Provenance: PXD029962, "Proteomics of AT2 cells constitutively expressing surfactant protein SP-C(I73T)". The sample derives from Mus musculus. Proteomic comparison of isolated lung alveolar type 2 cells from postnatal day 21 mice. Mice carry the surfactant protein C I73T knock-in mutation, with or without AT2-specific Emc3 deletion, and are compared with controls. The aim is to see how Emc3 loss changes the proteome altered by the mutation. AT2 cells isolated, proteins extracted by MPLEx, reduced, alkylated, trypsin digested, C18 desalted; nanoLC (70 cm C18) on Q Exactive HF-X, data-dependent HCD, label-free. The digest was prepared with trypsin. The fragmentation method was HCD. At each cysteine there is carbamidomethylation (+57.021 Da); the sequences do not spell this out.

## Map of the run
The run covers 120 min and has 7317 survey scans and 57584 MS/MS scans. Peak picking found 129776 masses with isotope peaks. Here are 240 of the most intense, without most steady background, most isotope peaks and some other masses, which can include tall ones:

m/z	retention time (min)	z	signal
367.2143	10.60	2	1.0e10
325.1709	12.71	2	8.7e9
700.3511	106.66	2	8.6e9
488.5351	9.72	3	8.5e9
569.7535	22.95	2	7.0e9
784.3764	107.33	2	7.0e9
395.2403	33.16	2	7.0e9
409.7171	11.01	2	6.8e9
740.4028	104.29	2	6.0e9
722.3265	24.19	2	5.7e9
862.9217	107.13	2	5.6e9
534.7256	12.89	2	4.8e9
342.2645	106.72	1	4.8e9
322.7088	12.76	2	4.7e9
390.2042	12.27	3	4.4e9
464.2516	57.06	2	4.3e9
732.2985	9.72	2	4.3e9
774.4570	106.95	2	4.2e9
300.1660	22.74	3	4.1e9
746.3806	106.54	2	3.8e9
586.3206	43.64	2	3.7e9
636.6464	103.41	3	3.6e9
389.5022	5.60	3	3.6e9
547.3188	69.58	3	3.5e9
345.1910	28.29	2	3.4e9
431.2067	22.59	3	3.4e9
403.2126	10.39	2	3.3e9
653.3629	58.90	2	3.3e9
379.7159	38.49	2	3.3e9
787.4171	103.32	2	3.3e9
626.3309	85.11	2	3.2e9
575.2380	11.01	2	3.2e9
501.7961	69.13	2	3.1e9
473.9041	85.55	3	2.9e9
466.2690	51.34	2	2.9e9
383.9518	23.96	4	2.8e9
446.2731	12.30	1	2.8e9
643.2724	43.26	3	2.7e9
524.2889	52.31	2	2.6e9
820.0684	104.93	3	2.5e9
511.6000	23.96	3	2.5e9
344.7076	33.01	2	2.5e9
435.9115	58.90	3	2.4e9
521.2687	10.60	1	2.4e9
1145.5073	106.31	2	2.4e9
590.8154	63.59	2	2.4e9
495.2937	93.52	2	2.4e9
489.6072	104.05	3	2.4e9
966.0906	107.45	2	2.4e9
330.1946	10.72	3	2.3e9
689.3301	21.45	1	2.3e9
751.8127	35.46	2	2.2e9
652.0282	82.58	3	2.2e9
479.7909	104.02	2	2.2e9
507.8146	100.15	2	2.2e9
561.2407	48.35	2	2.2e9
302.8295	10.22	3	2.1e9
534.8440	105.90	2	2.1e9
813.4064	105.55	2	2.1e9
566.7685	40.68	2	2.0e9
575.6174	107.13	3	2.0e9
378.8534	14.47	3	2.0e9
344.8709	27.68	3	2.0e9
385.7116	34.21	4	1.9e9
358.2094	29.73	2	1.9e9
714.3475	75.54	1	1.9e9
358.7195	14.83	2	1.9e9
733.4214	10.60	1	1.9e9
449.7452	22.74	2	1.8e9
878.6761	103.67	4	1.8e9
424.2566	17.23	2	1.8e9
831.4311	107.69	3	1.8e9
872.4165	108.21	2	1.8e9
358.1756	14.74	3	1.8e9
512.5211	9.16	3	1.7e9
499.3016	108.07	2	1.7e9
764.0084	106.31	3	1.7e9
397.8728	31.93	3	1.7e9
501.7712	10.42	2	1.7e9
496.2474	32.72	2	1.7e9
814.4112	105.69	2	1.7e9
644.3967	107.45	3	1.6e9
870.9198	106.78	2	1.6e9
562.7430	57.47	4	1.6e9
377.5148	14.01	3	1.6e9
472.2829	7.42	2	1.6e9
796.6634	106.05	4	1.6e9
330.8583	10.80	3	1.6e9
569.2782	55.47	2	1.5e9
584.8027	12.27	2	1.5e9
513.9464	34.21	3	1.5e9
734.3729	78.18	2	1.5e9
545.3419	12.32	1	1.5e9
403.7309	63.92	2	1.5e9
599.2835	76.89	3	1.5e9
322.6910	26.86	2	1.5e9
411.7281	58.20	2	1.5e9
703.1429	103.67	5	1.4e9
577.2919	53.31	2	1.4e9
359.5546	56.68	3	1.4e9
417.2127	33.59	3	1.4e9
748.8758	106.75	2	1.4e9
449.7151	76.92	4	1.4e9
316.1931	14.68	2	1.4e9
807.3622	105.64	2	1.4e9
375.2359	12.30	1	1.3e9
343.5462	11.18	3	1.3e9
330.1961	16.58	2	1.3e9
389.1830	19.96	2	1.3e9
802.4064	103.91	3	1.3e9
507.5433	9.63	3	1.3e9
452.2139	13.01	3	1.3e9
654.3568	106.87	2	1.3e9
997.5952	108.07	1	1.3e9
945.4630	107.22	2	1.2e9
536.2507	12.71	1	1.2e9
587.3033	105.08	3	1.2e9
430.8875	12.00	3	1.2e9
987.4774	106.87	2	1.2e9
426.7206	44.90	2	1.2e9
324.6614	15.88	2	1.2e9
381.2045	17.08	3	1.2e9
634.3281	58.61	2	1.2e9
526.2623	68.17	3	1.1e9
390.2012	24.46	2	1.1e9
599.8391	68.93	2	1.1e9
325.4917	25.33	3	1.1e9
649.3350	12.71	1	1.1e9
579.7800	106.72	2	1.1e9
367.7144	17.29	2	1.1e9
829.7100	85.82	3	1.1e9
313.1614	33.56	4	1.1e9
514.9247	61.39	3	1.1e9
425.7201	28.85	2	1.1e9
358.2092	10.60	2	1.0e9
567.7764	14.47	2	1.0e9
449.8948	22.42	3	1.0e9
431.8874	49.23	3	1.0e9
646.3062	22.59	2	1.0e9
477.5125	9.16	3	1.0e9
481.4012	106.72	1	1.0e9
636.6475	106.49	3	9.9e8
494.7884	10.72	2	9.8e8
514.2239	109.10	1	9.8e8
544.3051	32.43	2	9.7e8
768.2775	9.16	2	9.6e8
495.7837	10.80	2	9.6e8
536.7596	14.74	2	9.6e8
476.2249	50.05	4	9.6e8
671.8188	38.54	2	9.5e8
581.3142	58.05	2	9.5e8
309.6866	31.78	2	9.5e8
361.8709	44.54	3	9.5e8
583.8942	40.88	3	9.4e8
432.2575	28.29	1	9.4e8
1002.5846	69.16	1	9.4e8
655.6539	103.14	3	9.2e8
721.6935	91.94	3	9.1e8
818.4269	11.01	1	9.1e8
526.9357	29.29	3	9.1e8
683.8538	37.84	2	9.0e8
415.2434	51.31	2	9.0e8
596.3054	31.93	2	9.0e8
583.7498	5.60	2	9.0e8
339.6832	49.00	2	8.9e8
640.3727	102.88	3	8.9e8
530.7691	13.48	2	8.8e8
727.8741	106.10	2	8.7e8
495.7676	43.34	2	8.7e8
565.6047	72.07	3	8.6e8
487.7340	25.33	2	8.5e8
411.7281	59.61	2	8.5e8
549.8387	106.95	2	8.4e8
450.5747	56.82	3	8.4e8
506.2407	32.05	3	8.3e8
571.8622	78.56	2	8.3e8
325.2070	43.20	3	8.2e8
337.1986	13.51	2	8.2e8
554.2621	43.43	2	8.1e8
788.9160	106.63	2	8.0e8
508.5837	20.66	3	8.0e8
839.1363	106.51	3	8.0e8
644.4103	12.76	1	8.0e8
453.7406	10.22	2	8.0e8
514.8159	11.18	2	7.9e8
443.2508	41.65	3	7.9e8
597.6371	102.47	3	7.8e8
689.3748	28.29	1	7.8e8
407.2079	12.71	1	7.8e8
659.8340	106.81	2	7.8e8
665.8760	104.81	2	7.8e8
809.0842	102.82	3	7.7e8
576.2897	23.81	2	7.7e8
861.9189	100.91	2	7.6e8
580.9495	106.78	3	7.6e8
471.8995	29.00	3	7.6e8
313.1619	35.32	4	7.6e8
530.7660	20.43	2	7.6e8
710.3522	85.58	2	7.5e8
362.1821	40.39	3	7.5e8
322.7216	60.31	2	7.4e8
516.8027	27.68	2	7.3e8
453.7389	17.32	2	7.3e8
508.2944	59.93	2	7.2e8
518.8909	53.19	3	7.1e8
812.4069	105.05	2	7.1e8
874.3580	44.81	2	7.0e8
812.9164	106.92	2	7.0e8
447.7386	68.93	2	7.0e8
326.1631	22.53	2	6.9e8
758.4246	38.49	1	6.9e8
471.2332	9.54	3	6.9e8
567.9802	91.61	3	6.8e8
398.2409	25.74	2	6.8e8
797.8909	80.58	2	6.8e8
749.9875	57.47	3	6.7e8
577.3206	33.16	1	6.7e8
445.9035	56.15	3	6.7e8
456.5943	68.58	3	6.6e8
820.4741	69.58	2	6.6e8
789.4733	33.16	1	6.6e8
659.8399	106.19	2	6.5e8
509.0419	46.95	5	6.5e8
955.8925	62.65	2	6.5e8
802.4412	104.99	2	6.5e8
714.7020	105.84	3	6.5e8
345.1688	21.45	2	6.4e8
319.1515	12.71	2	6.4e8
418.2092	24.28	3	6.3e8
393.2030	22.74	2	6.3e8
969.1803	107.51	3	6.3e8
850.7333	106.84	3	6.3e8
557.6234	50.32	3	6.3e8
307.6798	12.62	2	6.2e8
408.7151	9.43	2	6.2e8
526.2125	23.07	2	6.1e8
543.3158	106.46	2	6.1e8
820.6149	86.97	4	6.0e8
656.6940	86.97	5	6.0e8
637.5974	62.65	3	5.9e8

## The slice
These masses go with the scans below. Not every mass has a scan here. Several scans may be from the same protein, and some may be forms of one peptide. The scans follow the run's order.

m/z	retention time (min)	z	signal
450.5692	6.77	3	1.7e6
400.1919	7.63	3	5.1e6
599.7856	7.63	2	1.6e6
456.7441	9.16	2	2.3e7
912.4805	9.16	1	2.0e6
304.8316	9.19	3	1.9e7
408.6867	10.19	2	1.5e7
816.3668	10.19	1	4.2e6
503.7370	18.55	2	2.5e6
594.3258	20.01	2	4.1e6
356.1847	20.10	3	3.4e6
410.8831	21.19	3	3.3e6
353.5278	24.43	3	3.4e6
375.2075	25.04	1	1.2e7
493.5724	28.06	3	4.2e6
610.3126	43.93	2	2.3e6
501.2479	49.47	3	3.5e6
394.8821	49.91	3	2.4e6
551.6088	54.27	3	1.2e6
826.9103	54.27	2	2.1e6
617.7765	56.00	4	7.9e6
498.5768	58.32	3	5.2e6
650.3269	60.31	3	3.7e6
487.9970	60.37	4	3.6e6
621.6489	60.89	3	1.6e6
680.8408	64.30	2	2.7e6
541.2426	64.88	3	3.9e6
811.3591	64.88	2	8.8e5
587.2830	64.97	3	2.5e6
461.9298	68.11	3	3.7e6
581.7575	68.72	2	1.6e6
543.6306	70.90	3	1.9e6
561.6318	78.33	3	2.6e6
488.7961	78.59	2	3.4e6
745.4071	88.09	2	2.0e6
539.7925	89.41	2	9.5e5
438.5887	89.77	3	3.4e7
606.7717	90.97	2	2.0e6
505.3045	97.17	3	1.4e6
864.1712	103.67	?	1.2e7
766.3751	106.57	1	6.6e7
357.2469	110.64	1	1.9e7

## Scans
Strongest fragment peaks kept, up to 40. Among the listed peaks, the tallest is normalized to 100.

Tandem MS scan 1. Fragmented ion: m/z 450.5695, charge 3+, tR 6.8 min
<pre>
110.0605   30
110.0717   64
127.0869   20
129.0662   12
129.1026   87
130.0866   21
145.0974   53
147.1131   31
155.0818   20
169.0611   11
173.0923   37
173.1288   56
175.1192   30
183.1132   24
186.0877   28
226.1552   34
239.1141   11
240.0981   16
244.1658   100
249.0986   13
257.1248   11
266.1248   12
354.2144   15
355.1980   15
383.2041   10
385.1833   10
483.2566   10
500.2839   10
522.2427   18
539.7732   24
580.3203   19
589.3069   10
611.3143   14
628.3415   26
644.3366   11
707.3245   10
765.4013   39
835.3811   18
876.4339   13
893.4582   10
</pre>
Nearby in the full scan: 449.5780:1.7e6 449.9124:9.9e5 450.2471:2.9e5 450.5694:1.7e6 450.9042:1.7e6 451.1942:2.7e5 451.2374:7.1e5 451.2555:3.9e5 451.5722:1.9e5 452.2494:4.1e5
Top hit: ATVGQQHQQQPK (0.99)
From: YLP motif-containing protein 1 (Ylpm1, D3YWX2)
Marked peaks: 110.0717 (imm. H), 129.1026 (y1-H2O), 130.0866 (y1-NH3), 145.0974 (a2), 147.1131 (y1), 155.0818 (b2-H2O), 173.0923 (b2), 186.0877 (internal GQ), 226.1552 (y2-H2O), 244.1658 (y2), 257.1248 (internal QQ), 266.1248 (internal QH), 354.2144 (y3-H2O), 355.1980 (y3-NH3), 383.2041 (y6(2+)), 385.1833 (internal QQQ), 483.2566 (y4-NH3), 500.2839 (y4), 522.2427 (internal QQHQ), 539.7732 (y9(2+)), 589.3069 (y10(2+)), 611.3143 (y5-NH3), 628.3415 (y5), 765.4013 (y6), 876.4339 (y7-NH3), 893.4582 (y7)

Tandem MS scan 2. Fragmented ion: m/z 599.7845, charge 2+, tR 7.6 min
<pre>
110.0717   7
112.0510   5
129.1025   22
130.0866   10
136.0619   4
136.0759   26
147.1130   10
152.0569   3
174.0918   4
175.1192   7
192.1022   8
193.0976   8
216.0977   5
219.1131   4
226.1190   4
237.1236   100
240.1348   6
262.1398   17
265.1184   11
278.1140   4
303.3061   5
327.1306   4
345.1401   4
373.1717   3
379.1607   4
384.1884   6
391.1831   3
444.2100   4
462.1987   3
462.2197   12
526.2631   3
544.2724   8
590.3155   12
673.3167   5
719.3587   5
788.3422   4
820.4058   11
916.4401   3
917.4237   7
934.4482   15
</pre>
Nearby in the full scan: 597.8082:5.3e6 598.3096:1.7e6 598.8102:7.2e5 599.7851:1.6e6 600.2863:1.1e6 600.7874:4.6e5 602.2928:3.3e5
Top hit: TYNTEKAEDK (0.99)
From: Transmembrane 9 superfamily member 2 (Tm9sf2, P58021)
Marked peaks: 129.1025 (y1-H2O), 130.0866 (y1-NH3), 136.0759 (imm. Y), 147.1130 (y1), 216.0977 (internal NT), 237.1236 (a2), 262.1398 (y2), 265.1184 (b2), 278.1140 (internal YN), 327.1306 (internal NTE-H2O), 345.1401 (internal NTE), 373.1717 (y3-H2O), 379.1607 (b3), 391.1831 (y3), 444.2100 (y4-H2O), 462.1987 (b4-H2O), 462.2197 (y4), 590.3155 (y5), 719.3587 (y6), 820.4058 (y7), 916.4401 (y8-H2O), 917.4237 (y8-NH3), 934.4482 (y8)

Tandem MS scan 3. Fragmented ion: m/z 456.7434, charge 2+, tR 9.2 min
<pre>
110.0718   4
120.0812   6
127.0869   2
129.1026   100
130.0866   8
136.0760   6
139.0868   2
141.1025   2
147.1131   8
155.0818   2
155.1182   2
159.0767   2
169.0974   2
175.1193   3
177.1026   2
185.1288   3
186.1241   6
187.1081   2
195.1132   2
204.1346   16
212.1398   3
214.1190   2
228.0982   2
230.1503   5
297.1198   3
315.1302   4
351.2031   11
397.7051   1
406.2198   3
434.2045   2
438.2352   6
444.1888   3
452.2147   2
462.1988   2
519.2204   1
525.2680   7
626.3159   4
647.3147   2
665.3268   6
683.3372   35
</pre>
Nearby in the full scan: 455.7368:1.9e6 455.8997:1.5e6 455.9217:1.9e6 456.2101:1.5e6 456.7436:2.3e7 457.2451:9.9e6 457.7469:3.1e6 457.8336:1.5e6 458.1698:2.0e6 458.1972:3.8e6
Top hit: TKGTSSFGK (0.99)
From: Large ribosomal subunit protein eL37 (Rpl37, Q9D823)
Marked peaks: 120.0812 (imm. F), 129.1026 (y1-H2O), 130.0866 (y1-NH3), 147.1131 (y1), 159.0767 (internal GT), 186.1241 (y2-H2O), 187.1081 (y2-NH3), 204.1346 (y2), 212.1398 (b2-H2O), 230.1503 (b2), 351.2031 (y3), 397.7051 (y8-NH3(2+)), 406.2198 (y8(2+)), 438.2352 (y4), 525.2680 (y5), 626.3159 (y6), 665.3268 (y7-H2O), 683.3372 (y7)

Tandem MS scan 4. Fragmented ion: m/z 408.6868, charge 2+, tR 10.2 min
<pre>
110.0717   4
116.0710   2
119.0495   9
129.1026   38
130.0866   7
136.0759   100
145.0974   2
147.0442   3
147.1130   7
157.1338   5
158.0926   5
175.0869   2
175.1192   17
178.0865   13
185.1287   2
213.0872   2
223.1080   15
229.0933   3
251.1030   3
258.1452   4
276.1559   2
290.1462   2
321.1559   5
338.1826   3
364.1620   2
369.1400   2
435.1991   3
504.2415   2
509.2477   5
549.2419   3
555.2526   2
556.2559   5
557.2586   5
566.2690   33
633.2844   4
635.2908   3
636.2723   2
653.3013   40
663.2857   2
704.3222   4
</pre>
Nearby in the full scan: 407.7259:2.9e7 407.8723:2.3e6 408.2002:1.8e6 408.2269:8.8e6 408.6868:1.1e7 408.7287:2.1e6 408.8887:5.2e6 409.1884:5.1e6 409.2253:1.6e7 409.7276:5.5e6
Top hit: YSGGNYR (0.99)
From: RNA-binding protein 3 (Rbm3, O89086)
Marked peaks: 136.0759 (imm. Y), 158.0926 (y1-NH3), 175.1192 (y1), 223.1080 (a2), 229.0933 (internal GGN), 251.1030 (b2), 321.1559 (y2-NH3), 338.1826 (y2), 435.1991 (y3-NH3), 509.2477 (y4), 549.2419 (y5-NH3), 566.2690 (y5), 635.2908 (y6-H2O), 636.2723 (y6-NH3), 653.3013 (y6)

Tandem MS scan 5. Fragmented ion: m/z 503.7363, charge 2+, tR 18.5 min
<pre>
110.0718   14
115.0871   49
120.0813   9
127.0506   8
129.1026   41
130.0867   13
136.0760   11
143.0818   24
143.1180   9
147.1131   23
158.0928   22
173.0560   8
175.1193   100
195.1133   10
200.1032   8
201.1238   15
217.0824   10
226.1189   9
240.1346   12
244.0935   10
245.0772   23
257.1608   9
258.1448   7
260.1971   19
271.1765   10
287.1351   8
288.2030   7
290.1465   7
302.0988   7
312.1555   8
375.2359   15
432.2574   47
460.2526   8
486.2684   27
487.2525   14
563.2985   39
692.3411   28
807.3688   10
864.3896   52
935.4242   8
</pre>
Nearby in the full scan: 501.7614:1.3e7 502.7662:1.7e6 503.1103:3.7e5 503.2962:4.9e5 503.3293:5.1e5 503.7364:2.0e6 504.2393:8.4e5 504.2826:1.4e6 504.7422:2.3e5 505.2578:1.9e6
Top hit: AAGDEMGTVR (0.99)
From: Serine/threonine-protein kinase 4 (Stk4, Q9JI11)
Marked peaks: 115.0871 (a2), 143.0818 (b2), 158.0928 (y1-NH3), 173.0560 (internal GD), 175.1193 (y1), 200.1032 (b3), 201.1238 (internal TV), 217.0824 (internal DE-CO), 240.1346 (internal GTV-H2O), 244.0935 (internal AGD), 245.0772 (internal DE), 257.1608 (y2-NH3), 258.1448 (internal GTV), 302.0988 (internal GDE), 375.2359 (y3), 432.2574 (y4), 563.2985 (y5), 692.3411 (y6), 807.3688 (y7), 864.3896 (y8), 935.4242 (y9)

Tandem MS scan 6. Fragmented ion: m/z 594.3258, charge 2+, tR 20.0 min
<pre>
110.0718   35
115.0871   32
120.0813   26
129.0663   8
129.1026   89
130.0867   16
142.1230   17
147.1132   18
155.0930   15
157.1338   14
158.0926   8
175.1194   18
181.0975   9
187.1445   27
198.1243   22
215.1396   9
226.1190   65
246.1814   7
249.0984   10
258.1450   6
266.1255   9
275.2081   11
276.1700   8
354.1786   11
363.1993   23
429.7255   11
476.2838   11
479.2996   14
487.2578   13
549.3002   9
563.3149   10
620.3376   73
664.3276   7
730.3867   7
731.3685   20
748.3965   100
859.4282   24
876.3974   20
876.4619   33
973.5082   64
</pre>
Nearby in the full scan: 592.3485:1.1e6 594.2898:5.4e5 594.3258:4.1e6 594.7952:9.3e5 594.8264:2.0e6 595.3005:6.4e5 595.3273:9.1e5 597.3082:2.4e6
Top hit: ITPQQGSISTR (0.99)
From: Isoform 3 of Sperm-associated antigen 16 protein (Spag16, Q8K450-3)
Marked peaks: 158.0926 (y1-NH3), 175.1194 (y1), 187.1445 (a2), 198.1243 (internal PQ-CO), 215.1396 (b2), 226.1190 (internal PQ), 258.1450 (internal GSI), 276.1700 (y2), 354.1786 (internal PQQ), 363.1993 (y3), 429.7255 (y8-H2O(2+)), 476.2838 (y4), 487.2578 (y9(2+)), 563.3149 (y5), 620.3376 (y6), 730.3867 (y7-H2O), 731.3685 (y7-NH3), 748.3965 (y7), 859.4282 (y8-NH3), 876.4619 (y8), 973.5082 (y9)

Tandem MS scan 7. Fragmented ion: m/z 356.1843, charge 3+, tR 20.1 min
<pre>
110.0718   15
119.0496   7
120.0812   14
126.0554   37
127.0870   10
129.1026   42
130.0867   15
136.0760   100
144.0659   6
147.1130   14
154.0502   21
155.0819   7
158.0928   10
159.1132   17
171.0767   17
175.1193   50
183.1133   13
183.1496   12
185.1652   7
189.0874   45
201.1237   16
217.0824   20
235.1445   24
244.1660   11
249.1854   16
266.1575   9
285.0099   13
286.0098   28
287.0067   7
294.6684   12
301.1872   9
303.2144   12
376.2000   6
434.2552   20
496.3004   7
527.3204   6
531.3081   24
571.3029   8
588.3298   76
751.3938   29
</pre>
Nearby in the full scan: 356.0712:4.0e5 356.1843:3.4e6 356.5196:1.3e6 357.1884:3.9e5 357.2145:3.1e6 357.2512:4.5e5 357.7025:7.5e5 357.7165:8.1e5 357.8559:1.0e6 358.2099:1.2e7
Top hit: SEVYGPMKR (0.99)
From: Aminopeptidase N (Anpep, P97449)
Marked peaks: 127.0870 (internal GP-CO), 136.0760 (imm. Y), 155.0819 (internal GP), 158.0928 (y1-NH3), 175.1193 (y1), 189.0874 (a2), 217.0824 (b2), 266.1575 (y4(2+)), 294.6684 (y5(2+)), 303.2144 (y2), 376.2000 (y6(2+)), 434.2552 (y3), 531.3081 (y4), 571.3029 (y5-NH3), 588.3298 (y5), 751.3938 (y6)

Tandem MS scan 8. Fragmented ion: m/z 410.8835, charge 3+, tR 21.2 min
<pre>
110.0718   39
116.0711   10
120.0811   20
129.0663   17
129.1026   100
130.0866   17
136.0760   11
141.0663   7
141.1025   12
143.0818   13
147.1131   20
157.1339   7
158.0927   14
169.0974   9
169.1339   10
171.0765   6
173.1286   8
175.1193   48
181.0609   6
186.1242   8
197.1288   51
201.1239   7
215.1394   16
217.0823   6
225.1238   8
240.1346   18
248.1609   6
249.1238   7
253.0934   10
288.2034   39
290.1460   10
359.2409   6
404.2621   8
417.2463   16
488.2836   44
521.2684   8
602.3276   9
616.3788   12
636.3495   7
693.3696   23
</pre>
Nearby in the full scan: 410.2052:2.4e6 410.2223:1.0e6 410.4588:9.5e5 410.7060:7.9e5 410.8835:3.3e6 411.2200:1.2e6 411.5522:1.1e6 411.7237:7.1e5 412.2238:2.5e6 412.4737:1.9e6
Top hit: ELQDEKAELR (0.99)
From: RUN and FYVE domain-containing protein 1 (Rufy1, Q8BIJ7)
Marked peaks: 158.0927 (y1-NH3), 175.1193 (y1), 215.1394 (a2), 225.1238 (b2-H2O), 288.2034 (y2), 417.2463 (y3), 488.2836 (y4), 616.3788 (y5)

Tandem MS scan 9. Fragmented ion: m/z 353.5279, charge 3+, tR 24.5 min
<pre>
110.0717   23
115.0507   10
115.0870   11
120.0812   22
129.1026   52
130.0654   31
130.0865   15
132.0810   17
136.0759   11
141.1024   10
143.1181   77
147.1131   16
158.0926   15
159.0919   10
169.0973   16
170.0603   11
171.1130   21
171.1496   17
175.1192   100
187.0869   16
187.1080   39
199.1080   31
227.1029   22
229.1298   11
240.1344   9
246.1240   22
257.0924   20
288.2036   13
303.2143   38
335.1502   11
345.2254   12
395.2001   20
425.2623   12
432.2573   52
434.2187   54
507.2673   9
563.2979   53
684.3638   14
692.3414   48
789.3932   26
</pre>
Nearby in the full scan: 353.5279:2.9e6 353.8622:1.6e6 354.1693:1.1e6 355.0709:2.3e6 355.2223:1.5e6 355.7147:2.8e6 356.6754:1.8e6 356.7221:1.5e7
Top hit: AVVPEMEKR (0.99)
From: Dehydrogenase/reductase SDR family member 4 (Dhrs4, Q99LB2)
Marked peaks: 143.1181 (a2), 158.0926 (y1-NH3), 171.1130 (b2), 175.1192 (y1), 199.1080 (internal PE-CO), 227.1029 (internal PE), 303.2143 (y2), 395.2001 (y6(2+)), 432.2573 (y3), 434.2187 (b8-NH3(2+)), 563.2979 (y4), 692.3414 (y5), 789.3932 (y6)

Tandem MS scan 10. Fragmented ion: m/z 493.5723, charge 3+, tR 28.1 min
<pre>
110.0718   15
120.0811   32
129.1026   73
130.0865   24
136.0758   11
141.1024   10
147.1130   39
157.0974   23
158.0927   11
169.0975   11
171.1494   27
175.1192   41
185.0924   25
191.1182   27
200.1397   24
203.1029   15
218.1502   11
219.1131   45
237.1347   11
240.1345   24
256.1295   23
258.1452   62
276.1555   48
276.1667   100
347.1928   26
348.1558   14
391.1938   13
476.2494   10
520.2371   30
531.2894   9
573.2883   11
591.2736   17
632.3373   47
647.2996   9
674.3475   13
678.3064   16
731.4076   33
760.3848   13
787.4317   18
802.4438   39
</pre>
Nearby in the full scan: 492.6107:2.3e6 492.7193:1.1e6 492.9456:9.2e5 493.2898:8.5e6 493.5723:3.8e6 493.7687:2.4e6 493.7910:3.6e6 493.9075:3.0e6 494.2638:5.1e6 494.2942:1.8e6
Top hit: TEKVDLDSAEDTR (0.99)
From: DENN domain-containing protein 4C (Dennd4c, A6H8H2)
Marked peaks: 158.0927 (y1-NH3), 175.1192 (y1), 203.1029 (a2), 276.1667 (y2), 391.1938 (y3), 520.2371 (y4), 573.2883 (b5), 591.2736 (y5), 678.3064 (y6)

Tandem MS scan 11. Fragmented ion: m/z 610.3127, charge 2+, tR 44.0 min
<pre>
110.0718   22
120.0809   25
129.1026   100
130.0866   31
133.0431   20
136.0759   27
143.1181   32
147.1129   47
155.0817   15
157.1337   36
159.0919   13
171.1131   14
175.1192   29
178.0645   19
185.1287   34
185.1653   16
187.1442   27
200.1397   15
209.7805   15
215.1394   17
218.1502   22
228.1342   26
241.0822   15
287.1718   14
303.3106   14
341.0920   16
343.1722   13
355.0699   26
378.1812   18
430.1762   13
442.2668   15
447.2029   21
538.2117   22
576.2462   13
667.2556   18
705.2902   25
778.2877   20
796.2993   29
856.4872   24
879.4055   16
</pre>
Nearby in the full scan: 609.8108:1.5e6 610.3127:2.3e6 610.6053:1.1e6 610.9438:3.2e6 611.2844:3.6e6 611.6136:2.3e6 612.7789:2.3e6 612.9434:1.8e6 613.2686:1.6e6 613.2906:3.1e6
Top hit: no confident match

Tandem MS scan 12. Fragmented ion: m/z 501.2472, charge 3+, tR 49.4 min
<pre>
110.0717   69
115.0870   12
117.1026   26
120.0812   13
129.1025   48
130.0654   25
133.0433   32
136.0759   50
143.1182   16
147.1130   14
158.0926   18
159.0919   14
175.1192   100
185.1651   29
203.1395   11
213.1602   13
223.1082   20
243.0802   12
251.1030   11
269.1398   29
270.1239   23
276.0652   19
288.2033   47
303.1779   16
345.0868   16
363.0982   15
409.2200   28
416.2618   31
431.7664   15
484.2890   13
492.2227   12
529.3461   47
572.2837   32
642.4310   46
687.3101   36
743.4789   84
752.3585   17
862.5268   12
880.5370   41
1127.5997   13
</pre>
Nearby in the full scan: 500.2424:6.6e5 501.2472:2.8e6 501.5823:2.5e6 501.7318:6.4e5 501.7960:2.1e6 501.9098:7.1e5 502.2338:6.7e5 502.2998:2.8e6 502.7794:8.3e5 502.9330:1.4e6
Top hit: VCDSCHTLLLQR (0.99)
From: RUN and FYVE domain-containing protein 1 (Rufy1, Q8BIJ7)
Marked peaks: 110.0717 (imm. H), 133.0433 (imm. C(cam)), 158.0926 (y1-NH3), 175.1192 (y1), 276.0652 (internal CD), 303.1779 (y2), 345.0868 (internal CDS-H2O), 363.0982 (internal CDS), 416.2618 (y3), 431.7664 (y7-H2O(2+)), 529.3461 (y4), 642.4310 (y5), 743.4789 (y6), 862.5268 (y7-H2O), 880.5370 (y7), 1127.5997 (y9)

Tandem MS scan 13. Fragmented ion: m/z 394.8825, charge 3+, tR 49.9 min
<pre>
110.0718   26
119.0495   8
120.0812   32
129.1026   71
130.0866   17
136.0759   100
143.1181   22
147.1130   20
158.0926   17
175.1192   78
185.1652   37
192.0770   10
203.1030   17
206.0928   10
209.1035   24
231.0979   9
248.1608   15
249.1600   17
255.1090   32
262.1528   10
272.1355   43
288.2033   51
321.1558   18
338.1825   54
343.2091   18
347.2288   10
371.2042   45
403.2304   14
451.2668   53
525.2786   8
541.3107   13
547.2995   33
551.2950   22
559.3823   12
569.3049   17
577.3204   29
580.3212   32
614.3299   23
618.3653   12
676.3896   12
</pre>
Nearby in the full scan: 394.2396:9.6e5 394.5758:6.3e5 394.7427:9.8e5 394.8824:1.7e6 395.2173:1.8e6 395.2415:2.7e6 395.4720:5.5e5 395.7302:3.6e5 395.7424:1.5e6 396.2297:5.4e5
Top hit: DRVPTYLYR (0.99)
From: Caspase-7 (Casp7, P97864)
Marked peaks: 136.0759 (imm. Y), 158.0926 (y1-NH3), 175.1192 (y1), 255.1090 (b2-NH3), 272.1355 (b2), 321.1558 (y2-NH3), 338.1825 (y2), 343.2091 (a3), 371.2042 (b3), 451.2668 (y3), 541.3107 (a5), 551.2950 (b5-H2O), 569.3049 (b5), 614.3299 (y4)

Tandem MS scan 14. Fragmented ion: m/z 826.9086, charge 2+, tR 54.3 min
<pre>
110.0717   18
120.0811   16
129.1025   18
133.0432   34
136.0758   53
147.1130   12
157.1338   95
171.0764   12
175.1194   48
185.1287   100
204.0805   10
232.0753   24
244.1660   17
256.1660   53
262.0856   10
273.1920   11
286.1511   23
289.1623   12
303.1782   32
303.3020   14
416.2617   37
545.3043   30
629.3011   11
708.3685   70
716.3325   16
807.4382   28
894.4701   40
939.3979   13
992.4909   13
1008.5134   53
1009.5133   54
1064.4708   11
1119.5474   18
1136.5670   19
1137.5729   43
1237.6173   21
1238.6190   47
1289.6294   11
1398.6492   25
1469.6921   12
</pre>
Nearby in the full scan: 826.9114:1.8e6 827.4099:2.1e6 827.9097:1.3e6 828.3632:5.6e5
Top hit: ALACTQNSVYEIQR (0.99)
From: Maestro heat-like repeat-containing protein family member 1 (Mroh1, E0CZ22)
Marked peaks: 133.0432 (imm. C(cam)), 136.0758 (imm. Y), 157.1338 (a2), 175.1194 (y1), 185.1287 (b2), 204.0805 (internal AC-CO), 232.0753 (internal AC), 256.1660 (b3), 262.0856 (internal CT), 286.1511 (y2-NH3), 303.1782 (y2), 416.2617 (y3), 545.3043 (y4), 708.3685 (y5), 807.4382 (y6), 894.4701 (y7), 1008.5134 (y8), 1009.5133 (y8 isotope), 1119.5474 (y9-NH3), 1136.5670 (y9), 1237.6173 (y10)

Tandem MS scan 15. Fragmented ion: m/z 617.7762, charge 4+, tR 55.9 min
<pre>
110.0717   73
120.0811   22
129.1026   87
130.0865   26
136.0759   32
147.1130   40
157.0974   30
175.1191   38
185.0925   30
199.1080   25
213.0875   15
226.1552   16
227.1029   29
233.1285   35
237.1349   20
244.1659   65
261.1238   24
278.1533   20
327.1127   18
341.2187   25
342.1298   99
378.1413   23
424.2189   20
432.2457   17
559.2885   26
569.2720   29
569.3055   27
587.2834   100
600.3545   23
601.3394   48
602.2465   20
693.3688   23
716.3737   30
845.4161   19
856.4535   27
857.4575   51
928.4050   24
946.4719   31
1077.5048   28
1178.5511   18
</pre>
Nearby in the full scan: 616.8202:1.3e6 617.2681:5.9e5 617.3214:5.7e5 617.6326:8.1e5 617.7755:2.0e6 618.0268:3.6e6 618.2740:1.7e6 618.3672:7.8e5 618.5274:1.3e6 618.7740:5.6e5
Top hit: ESKPYPEDPSCTMTEFHSTPK (0.90)
From: Aminopeptidase N (Anpep, P97449)
Marked peaks: 110.0717 (imm. H), 120.0811 (imm. F), 129.1026 (y1-H2O), 130.0865 (y1-NH3), 136.0759 (imm. Y), 147.1130 (y1), 157.0974 (internal PS-CO), 185.0925 (internal PS), 199.1080 (internal TP), 213.0875 (internal DP), 226.1552 (y2-H2O), 227.1029 (internal PE), 233.1285 (internal PY-CO), 244.1659 (y2), 261.1238 (internal PY), 342.1298 (internal PED), 424.2189 (b4-H2O), 432.2457 (y4), 569.3055 (y5), 587.2834 (b5-H2O), 602.2465 (internal PYPED), 716.3737 (y6), 845.4161 (y7), 928.4050 (b8-H2O), 946.4719 (y8), 1077.5048 (y9), 1178.5511 (y10)

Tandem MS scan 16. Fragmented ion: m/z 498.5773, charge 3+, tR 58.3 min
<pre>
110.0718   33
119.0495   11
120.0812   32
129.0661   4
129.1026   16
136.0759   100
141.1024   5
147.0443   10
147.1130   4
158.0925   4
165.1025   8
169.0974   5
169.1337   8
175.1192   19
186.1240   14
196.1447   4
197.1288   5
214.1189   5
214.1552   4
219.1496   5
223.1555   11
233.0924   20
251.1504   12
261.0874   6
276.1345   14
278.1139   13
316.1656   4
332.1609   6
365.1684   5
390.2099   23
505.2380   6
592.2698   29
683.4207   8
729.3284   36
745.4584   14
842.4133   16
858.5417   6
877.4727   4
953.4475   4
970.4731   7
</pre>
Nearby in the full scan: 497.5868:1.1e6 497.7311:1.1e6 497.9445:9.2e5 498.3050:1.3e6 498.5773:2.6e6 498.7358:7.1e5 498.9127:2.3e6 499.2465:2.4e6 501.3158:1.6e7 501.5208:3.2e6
Top hit: YNVFQIHSDSQR (0.99)
From: SEC24 homolog D, COPII coat complex component (Sec24d, Q6NXL1)
Marked peaks: 110.0718 (imm. H), 120.0812 (imm. F), 136.0759 (imm. Y), 158.0925 (y1-NH3), 175.1192 (y1), 186.1240 (internal NV-CO), 214.1189 (internal NV), 223.1555 (internal IH-CO), 251.1504 (internal IH), 261.0874 (b2-NH3), 276.1345 (internal FQ), 278.1139 (b2), 365.1684 (y6(2+)), 390.2099 (y3), 505.2380 (y4), 592.2698 (y5), 729.3284 (y6), 842.4133 (y7), 953.4475 (y8-NH3), 970.4731 (y8)

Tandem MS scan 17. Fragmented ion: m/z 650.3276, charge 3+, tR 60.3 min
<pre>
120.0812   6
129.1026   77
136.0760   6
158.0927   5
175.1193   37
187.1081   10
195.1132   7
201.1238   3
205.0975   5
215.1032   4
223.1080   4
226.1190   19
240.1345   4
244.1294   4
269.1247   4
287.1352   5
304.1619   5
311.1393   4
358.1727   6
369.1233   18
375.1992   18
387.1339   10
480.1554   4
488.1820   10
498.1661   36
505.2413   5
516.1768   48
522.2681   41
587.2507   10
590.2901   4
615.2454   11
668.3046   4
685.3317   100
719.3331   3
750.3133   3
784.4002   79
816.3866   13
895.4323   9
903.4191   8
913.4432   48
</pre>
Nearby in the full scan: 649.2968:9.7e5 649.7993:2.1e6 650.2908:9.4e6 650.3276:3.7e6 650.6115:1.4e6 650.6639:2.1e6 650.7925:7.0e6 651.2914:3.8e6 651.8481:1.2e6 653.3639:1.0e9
Top hit: DVAKEFDKLSPEESQAR (0.90)
From: Reticulocalbin-3 (Rcn3, Q8BH97)
Marked peaks: 120.0812 (imm. F), 158.0927 (y1-NH3), 175.1193 (y1), 187.1081 (a2), 215.1032 (b2), 287.1352 (y5-NH3(2+)), 590.2901 (y5), 719.3331 (y6), 816.3866 (y7), 903.4191 (y8)

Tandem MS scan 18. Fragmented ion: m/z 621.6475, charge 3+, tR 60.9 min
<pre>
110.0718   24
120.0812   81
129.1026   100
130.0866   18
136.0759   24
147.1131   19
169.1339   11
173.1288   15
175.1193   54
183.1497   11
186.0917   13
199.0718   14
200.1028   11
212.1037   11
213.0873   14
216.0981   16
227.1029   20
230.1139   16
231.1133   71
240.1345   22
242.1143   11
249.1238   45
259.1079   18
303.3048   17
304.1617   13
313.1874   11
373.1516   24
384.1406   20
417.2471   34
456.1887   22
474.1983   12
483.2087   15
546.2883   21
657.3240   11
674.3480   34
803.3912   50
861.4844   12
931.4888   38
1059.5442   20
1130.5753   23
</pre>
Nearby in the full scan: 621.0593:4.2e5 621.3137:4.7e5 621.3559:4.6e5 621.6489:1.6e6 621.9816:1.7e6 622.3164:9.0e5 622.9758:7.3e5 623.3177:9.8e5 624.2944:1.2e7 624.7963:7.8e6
Top hit: EFNTQLAQKEQELER (0.99)
From: Golgin subfamily A member 4 (Golga4, Q91VW5)
Marked peaks: 120.0812 (imm. F), 175.1193 (y1), 200.1028 (internal AQ), 212.1037 (internal TQ-H2O), 216.0981 (internal NT), 230.1139 (internal TQ), 249.1238 (a2), 259.1079 (b2-H2O), 304.1617 (y2), 313.1874 (internal QLA), 373.1516 (b3-H2O), 417.2471 (y3), 474.1983 (b4-H2O), 546.2883 (y4), 657.3240 (y5-NH3), 674.3480 (y5), 803.3912 (y6), 931.4888 (y7), 1059.5442 (y8), 1130.5753 (y9)

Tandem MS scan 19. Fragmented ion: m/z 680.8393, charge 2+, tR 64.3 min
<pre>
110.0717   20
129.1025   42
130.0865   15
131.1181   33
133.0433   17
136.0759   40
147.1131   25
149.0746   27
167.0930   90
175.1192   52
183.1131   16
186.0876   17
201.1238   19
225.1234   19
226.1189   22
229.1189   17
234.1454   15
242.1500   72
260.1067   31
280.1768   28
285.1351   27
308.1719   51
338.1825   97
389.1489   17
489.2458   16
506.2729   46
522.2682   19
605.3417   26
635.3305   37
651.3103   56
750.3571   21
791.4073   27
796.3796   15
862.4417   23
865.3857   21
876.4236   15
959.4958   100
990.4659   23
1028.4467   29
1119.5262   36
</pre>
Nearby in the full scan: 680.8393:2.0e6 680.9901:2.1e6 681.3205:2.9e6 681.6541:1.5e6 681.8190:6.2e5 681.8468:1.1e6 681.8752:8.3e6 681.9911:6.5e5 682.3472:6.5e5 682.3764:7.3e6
Top hit: LQCPAGEVPFSR (0.99)
From: DENN domain-containing protein 4C (Dennd4c, A6H8H2)
Marked peaks: 133.0433 (imm. C(cam)), 175.1192 (y1), 225.1234 (b2-NH3), 226.1189 (internal PAG), 242.1500 (b2), 489.2458 (y4-NH3), 506.2729 (y4), 605.3417 (y5), 791.4073 (y7), 862.4417 (y8), 959.4958 (y9), 1119.5262 (y10)
Further peaks fit a co-eluting peptide: MQEVVANLQYDDGSGMKR, 3+, precursor 680.99. Ions: 260.1067 (b2), 389.1489 (b3), 635.3305 (y6), 750.3571 (y7), 865.3857 (y8), 1028.4467 (y9)

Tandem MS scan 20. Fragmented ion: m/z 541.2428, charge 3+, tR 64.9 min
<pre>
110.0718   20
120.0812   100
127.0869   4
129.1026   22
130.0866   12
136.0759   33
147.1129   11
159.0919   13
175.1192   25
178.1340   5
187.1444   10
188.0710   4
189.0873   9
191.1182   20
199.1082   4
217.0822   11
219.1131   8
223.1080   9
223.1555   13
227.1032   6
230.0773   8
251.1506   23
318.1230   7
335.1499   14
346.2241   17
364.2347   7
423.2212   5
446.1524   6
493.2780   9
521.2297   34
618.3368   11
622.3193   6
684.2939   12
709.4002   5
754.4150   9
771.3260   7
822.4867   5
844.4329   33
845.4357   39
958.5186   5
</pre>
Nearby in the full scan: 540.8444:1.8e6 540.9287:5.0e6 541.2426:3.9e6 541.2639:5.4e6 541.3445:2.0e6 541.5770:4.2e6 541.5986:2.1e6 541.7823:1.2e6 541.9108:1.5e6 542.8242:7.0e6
Top hit: HLLEEDGGSYWCR (0.99)
From: Embigin (Emb, P21995)
Marked peaks: 110.0718 (imm. H), 136.0759 (imm. Y), 159.0919 (imm. W), 175.1192 (y1), 223.1555 (a2), 230.0773 (internal DGG), 251.1506 (b2), 318.1230 (y2-NH3), 335.1499 (y2), 346.2241 (b3-H2O), 364.2347 (b3), 493.2780 (b4), 521.2297 (y3), 622.3193 (b5), 684.2939 (y4), 771.3260 (y5)

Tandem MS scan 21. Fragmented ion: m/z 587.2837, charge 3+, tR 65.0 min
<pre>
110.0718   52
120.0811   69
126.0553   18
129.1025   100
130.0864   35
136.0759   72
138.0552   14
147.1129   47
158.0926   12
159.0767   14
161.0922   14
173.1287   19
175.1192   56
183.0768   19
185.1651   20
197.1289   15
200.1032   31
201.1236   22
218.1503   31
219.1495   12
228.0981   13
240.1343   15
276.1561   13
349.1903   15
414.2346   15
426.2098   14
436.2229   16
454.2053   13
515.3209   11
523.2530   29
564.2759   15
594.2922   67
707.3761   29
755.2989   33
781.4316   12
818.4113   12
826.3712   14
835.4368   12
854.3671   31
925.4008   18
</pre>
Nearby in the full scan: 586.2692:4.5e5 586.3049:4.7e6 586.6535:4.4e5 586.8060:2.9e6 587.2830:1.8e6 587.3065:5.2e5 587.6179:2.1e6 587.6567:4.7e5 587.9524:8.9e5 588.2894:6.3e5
Top hit: TSAGHEDGVAQLASSMAK (0.99)
From: Maestro heat-like repeat-containing protein family member 1 (Mroh1, E0CZ22)
Marked peaks: 110.0718 (imm. H), 129.1025 (y1-H2O), 130.0864 (y1-NH3), 147.1129 (y1), 159.0767 (internal SA), 161.0922 (a2), 200.1032 (internal AQ), 201.1236 (y2-NH3), 218.1503 (y2), 349.1903 (y3), 426.2098 (a5), 436.2229 (y4), 454.2053 (b5), 523.2530 (y5), 594.2922 (y6), 707.3761 (y7), 755.2989 (b8), 818.4113 (y8-NH3), 826.3712 (a9), 835.4368 (y8), 854.3671 (b9), 925.4008 (b10)

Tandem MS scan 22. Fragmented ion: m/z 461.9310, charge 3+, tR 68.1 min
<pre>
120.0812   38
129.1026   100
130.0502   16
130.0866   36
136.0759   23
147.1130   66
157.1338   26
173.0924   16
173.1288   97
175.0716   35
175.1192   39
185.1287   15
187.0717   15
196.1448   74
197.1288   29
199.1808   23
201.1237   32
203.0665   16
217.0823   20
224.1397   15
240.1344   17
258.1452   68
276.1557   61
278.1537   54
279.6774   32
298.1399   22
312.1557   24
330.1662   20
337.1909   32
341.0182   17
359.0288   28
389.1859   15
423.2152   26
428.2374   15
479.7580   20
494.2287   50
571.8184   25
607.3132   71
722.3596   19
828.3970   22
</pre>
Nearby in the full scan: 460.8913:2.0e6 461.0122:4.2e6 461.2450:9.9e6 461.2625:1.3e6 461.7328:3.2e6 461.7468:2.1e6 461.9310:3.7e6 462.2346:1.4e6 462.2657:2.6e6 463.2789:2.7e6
Top hit: QLALIGDDINRR (0.99)
From: Bcl-2 homologous antagonist/killer (Bak1, O08734)
Marked peaks: 175.1192 (y1), 224.1397 (b2-H2O), 279.6774 (y4(2+)), 337.1909 (y5(2+)), 423.2152 (y7(2+)), 428.2374 (y3-NH3), 479.7580 (y8(2+)), 571.8184 (y10(2+)), 828.3970 (y7-NH3)

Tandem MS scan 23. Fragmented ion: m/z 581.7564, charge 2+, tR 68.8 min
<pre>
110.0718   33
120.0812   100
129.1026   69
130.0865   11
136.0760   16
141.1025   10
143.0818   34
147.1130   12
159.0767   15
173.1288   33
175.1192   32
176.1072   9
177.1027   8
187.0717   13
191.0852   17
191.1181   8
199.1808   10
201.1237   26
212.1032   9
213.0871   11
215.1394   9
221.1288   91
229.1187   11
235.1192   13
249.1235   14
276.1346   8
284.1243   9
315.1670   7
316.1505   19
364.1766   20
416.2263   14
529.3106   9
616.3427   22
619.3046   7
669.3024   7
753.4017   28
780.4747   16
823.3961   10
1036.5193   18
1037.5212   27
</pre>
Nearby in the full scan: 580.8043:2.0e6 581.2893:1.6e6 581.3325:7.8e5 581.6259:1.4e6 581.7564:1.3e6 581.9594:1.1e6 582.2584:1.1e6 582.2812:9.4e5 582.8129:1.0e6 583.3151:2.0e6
Top hit: SMFQCFNTK (0.90)
From: Maestro heat-like repeat-containing protein family member 1 (Mroh1, E0CZ22)
Marked peaks: 120.0812 (imm. F), 129.1026 (y1-H2O), 130.0865 (y1-NH3), 147.1130 (y1), 191.0852 (a2), 669.3024 (y5)
Further peaks fit a co-eluting peptide: TFSLDAAPADHSLGPSR, 3+, precursor 581.29. Ions: 175.1192 (y1), 249.1235 (b2), 416.2263 (y4), 529.3106 (y5), 616.3427 (y6), 753.4017 (y7), 1036.5193 (y10)

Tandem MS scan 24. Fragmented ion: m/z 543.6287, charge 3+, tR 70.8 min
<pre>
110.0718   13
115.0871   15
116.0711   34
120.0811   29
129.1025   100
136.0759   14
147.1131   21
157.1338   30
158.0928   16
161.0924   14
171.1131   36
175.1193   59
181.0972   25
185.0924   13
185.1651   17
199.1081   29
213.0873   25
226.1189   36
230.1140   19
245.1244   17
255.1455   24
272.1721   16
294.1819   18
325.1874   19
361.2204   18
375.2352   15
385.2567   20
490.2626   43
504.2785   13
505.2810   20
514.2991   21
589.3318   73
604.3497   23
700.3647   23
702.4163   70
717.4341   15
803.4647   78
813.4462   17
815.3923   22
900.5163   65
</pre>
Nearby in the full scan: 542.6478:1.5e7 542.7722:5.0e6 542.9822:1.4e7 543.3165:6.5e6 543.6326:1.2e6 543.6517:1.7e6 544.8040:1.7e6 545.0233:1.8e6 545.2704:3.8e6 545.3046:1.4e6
Top hit: KFKLEAPDADELPR (0.99)
From: Aconitate hydratase, mitochondrial (Aco2, Q99KI0)
Marked peaks: 120.0811 (imm. F), 158.0928 (y1-NH3), 175.1193 (y1), 255.1455 (y2-NH3), 272.1721 (y2), 385.2567 (y3), 514.2991 (y4), 700.3647 (y6), 717.4341 (b6), 815.3923 (y7)

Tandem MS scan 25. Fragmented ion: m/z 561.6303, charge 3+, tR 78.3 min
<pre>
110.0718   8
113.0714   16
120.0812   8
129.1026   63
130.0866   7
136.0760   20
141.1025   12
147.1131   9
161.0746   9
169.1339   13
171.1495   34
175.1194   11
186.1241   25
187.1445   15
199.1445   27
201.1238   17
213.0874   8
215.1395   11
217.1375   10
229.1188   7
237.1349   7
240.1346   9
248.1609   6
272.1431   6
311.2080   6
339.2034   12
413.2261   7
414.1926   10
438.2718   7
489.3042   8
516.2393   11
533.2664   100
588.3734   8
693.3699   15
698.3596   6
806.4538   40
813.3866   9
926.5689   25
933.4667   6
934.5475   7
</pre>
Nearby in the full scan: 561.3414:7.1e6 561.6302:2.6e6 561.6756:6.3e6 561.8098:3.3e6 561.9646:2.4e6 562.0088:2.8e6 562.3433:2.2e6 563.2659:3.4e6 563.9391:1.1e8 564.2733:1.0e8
Top hit: VETITLNVDAVDTHR (0.90)
From: 6-phosphofructo-2-kinase/fructose-2,6-bisphosphatase 2 (Pfkfb2, P70265)
Marked peaks: 110.0718 (imm. H), 175.1194 (y1), 201.1238 (a2), 229.1188 (b2), 413.2261 (y3), 698.3596 (y6), 813.3866 (y7)

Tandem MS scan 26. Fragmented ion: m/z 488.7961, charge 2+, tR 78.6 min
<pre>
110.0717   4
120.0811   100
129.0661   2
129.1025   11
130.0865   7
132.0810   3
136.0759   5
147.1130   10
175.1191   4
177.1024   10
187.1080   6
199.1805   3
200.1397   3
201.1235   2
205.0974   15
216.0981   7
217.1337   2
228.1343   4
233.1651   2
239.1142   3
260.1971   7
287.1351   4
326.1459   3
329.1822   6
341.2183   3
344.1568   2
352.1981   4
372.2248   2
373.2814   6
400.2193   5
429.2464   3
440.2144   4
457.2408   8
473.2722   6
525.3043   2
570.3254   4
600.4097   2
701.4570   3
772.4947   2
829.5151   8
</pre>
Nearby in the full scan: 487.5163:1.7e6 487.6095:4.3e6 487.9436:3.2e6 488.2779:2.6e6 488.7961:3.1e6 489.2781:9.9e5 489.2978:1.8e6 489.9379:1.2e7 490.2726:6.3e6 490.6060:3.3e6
Top hit: FGATNIILK (0.99)
From: Acyl-CoA:lysophosphatidylglycerol acyltransferase 1 (Lpgat1, Q91YX5)
Marked peaks: 120.0811 (imm. F), 129.0661 (internal GA), 129.1025 (y1-H2O), 130.0865 (y1-NH3), 147.1130 (y1), 177.1024 (a2), 200.1397 (internal NI-CO), 205.0974 (b2), 216.0981 (internal TN), 228.1343 (internal NI), 260.1971 (y2), 287.1351 (internal ATN), 329.1822 (internal TNI), 341.2183 (internal NII), 344.1568 (internal GATN), 373.2814 (y3), 400.2193 (internal ATNI), 600.4097 (y5), 701.4570 (y6), 772.4947 (y7), 829.5151 (y8)

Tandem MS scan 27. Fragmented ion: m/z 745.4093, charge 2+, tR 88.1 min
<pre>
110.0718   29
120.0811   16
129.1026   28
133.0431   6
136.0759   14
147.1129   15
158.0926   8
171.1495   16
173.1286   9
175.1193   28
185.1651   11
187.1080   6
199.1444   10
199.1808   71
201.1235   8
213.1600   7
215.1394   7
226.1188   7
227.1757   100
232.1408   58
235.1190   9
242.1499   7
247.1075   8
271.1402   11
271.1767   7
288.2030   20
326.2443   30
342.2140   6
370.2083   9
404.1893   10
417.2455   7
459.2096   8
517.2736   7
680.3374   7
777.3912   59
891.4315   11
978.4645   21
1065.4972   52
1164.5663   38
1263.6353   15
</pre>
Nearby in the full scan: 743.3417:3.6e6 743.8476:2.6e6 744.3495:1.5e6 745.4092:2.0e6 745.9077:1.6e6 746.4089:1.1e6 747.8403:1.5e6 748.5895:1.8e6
Top hit: LLVVSSNPYLGDGR (0.99)
From: Maestro heat-like repeat-containing protein family member 1 (Mroh1, E0CZ22)
Marked peaks: 136.0759 (imm. Y), 158.0926 (y1-NH3), 171.1495 (internal VV-CO), 175.1193 (y1), 185.1651 (internal LV-CO), 187.1080 (internal VS), 199.1444 (internal VV), 199.1808 (a2), 213.1600 (internal LV), 227.1757 (b2), 232.1408 (y2), 326.2443 (b3), 404.1893 (y4), 517.2736 (y5), 680.3374 (y6), 777.3912 (y7), 891.4315 (y8), 978.4645 (y9), 1065.4972 (y10), 1164.5663 (y11), 1263.6353 (y12)

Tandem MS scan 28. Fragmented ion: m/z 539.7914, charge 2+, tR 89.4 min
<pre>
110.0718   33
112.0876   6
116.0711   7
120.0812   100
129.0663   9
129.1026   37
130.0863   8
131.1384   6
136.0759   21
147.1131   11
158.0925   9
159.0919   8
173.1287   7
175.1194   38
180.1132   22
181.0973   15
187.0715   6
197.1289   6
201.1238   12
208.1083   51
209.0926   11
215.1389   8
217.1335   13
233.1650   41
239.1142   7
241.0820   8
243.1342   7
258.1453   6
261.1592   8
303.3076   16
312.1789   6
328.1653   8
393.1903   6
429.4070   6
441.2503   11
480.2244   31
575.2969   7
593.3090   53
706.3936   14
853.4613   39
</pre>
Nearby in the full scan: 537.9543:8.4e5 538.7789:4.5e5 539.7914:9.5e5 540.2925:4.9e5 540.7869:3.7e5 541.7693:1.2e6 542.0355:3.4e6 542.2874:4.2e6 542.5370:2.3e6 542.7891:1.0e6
Top hit: QPFILSSMR (0.99)
From: Maestro heat-like repeat-containing protein family member 1 (Mroh1, E0CZ22)
Marked peaks: 112.0876 (imm. R-NH3), 120.0812 (imm. F), 158.0925 (y1-NH3), 173.1287 (internal LS-CO), 175.1194 (y1), 201.1238 (internal LS), 208.1083 (b2-H2O), 209.0926 (b2-NH3), 233.1650 (internal FI-CO), 261.1592 (internal FI), 393.1903 (y3), 480.2244 (y4), 575.2969 (y5-H2O), 593.3090 (y5), 706.3936 (y6), 853.4613 (y7)

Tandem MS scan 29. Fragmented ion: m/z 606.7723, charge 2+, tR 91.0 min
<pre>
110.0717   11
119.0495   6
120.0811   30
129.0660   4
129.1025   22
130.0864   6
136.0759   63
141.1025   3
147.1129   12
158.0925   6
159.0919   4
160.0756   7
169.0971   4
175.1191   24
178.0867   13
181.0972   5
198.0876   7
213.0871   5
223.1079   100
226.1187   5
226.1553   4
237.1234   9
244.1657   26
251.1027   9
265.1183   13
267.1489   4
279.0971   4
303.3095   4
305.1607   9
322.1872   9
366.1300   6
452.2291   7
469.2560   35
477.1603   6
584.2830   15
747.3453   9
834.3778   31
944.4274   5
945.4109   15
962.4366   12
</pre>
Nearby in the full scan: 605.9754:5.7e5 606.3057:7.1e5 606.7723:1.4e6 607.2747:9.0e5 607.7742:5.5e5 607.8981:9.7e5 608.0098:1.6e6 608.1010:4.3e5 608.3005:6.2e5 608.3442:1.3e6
Top hit: SYQSYDFFR (0.99)
From: 6-phosphofructo-2-kinase/fructose-2,6-bisphosphatase 2 (Pfkfb2, P70265)
Marked peaks: 120.0811 (imm. F), 136.0759 (imm. Y), 158.0925 (y1-NH3), 175.1191 (y1), 223.1079 (a2), 251.1027 (b2), 279.0971 (internal YD), 305.1607 (y2-NH3), 322.1872 (y2), 366.1300 (internal SYD), 452.2291 (y3-NH3), 469.2560 (y3), 584.2830 (y4), 747.3453 (y5), 834.3778 (y6), 944.4274 (y7-H2O), 945.4109 (y7-NH3), 962.4366 (y7)

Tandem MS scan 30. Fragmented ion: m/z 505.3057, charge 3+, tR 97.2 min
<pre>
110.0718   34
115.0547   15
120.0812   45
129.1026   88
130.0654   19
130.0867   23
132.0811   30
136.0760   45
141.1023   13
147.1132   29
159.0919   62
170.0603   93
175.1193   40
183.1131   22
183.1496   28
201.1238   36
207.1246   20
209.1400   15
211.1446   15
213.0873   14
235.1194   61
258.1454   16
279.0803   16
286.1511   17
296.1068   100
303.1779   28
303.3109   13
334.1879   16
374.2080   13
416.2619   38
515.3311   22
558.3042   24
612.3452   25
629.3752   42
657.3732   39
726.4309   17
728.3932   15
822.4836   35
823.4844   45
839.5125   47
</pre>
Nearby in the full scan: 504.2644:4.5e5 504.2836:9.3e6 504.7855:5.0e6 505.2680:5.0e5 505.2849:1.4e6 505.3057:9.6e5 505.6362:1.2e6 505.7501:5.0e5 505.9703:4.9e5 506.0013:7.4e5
Top hit: EVLPHVPLNVIQR (0.90)
From: Lipid droplet-regulating VLDL assembly factor AUP1 (Aup1, P70295)
Marked peaks: 110.0718 (imm. H), 175.1193 (y1), 201.1238 (a2), 286.1511 (y2-NH3), 303.1779 (y2), 334.1879 (internal PHV), 416.2619 (y3), 515.3311 (y4), 558.3042 (b5-H2O), 612.3452 (y5-NH3), 629.3752 (y5), 657.3732 (b6-H2O), 822.4836 (y7-NH3), 839.5125 (y7)

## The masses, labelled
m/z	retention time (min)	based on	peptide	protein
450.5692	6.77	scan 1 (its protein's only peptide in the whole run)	ATVGQQHQQQPK	Ylpm1 (rests on one peptide)
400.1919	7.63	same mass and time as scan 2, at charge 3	TYNTEKAEDK	Tm9sf2
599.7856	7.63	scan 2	TYNTEKAEDK	Tm9sf2
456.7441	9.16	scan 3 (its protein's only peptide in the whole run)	TKGTSSFGK	Rpl37 (rests on one peptide)
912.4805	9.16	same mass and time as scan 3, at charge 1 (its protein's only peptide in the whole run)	TKGTSSFGK	Rpl37 (rests on one peptide)
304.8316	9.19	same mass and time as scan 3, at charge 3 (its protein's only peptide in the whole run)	TKGTSSFGK	Rpl37 (rests on one peptide)
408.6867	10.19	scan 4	YSGGNYR	Rbm3
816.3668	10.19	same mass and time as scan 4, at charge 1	YSGGNYR	Rbm3
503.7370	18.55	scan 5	AAGDEMGTVR	Stk4
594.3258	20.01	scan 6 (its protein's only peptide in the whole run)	ITPQQGSISTR	Spag16 (rests on one peptide)
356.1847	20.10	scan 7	SEVYGPMKR	Anpep
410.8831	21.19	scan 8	ELQDEKAELR	Rufy1
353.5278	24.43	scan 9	AVVPEMEKR	Dhrs4
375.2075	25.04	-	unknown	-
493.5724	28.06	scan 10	TEKVDLDSAEDTR	Dennd4c
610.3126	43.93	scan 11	unknown	-
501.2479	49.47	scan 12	VCDSCHTLLLQR	Rufy1
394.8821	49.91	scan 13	DRVPTYLYR	Casp7
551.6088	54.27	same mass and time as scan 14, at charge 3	ALACTQNSVYEIQR	Mroh1
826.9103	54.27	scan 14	ALACTQNSVYEIQR	Mroh1
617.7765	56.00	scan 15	ESKPYPEDPSCTMTEFHSTPK	Anpep
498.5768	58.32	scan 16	YNVFQIHSDSQR	Sec24d
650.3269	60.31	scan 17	DVAKEFDKLSPEESQAR	Rcn3
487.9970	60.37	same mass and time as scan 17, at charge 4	DVAKEFDKLSPEESQAR	Rcn3
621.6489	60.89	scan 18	EFNTQLAQKEQELER	Golga4
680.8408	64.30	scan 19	LQCPAGEVPFSR	Dennd4c
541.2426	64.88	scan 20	HLLEEDGGSYWCR	Emb
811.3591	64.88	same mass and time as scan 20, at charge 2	HLLEEDGGSYWCR	Emb
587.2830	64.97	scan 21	TSAGHEDGVAQLASSMAK	Mroh1
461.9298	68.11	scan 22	QLALIGDDINRR	Bak1
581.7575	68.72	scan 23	SMFQCFNTK	Mroh1
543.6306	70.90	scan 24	KFKLEAPDADELPR	Aco2
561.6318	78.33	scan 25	VETITLNVDAVDTHR	Pfkfb2
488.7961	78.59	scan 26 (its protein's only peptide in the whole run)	FGATNIILK	Lpgat1 (rests on one peptide)
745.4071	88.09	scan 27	LLVVSSNPYLGDGR	Mroh1
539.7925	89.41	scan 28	QPFILSSMR	Mroh1
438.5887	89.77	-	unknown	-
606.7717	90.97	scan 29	SYQSYDFFR	Pfkfb2
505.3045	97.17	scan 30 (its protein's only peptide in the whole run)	EVLPHVPLNVIQR	Aup1 (rests on one peptide)
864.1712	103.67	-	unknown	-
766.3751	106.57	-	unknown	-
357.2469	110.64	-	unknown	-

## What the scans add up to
- Scans 7 and 15: 2 peptides of Aminopeptidase N (Anpep, P97449). These scans cover residues 253-273 and 711-719 of its 966 residues.
- Scans 8 and 12: 2 peptides of RUN and FYVE domain-containing protein 1 (Rufy1, Q8BIJ7). These scans cover residues 595-604 and 695-706 of its 712 residues.
- Scans 10 and 19: 2 peptides of DENN domain-containing protein 4C (Dennd4c, A6H8H2). These scans cover residues 660-672 and 1442-1453 of its 1906 residues.
- Scans 14, 21, 23, 27 and 28: 5 peptides of Maestro heat-like repeat-containing protein family member 1 (Mroh1, E0CZ22). These scans cover residues 388-396, 542-555, 766-774, 1296-1313 and 1325-1338 of its 1640 residues.
- Scans 25 and 29: 2 peptides of 6-phosphofructo-2-kinase/fructose-2,6-bisphosphatase 2 (Pfkfb2, P70265). These scans cover residues 87-95 and 435-449 of its 519 residues.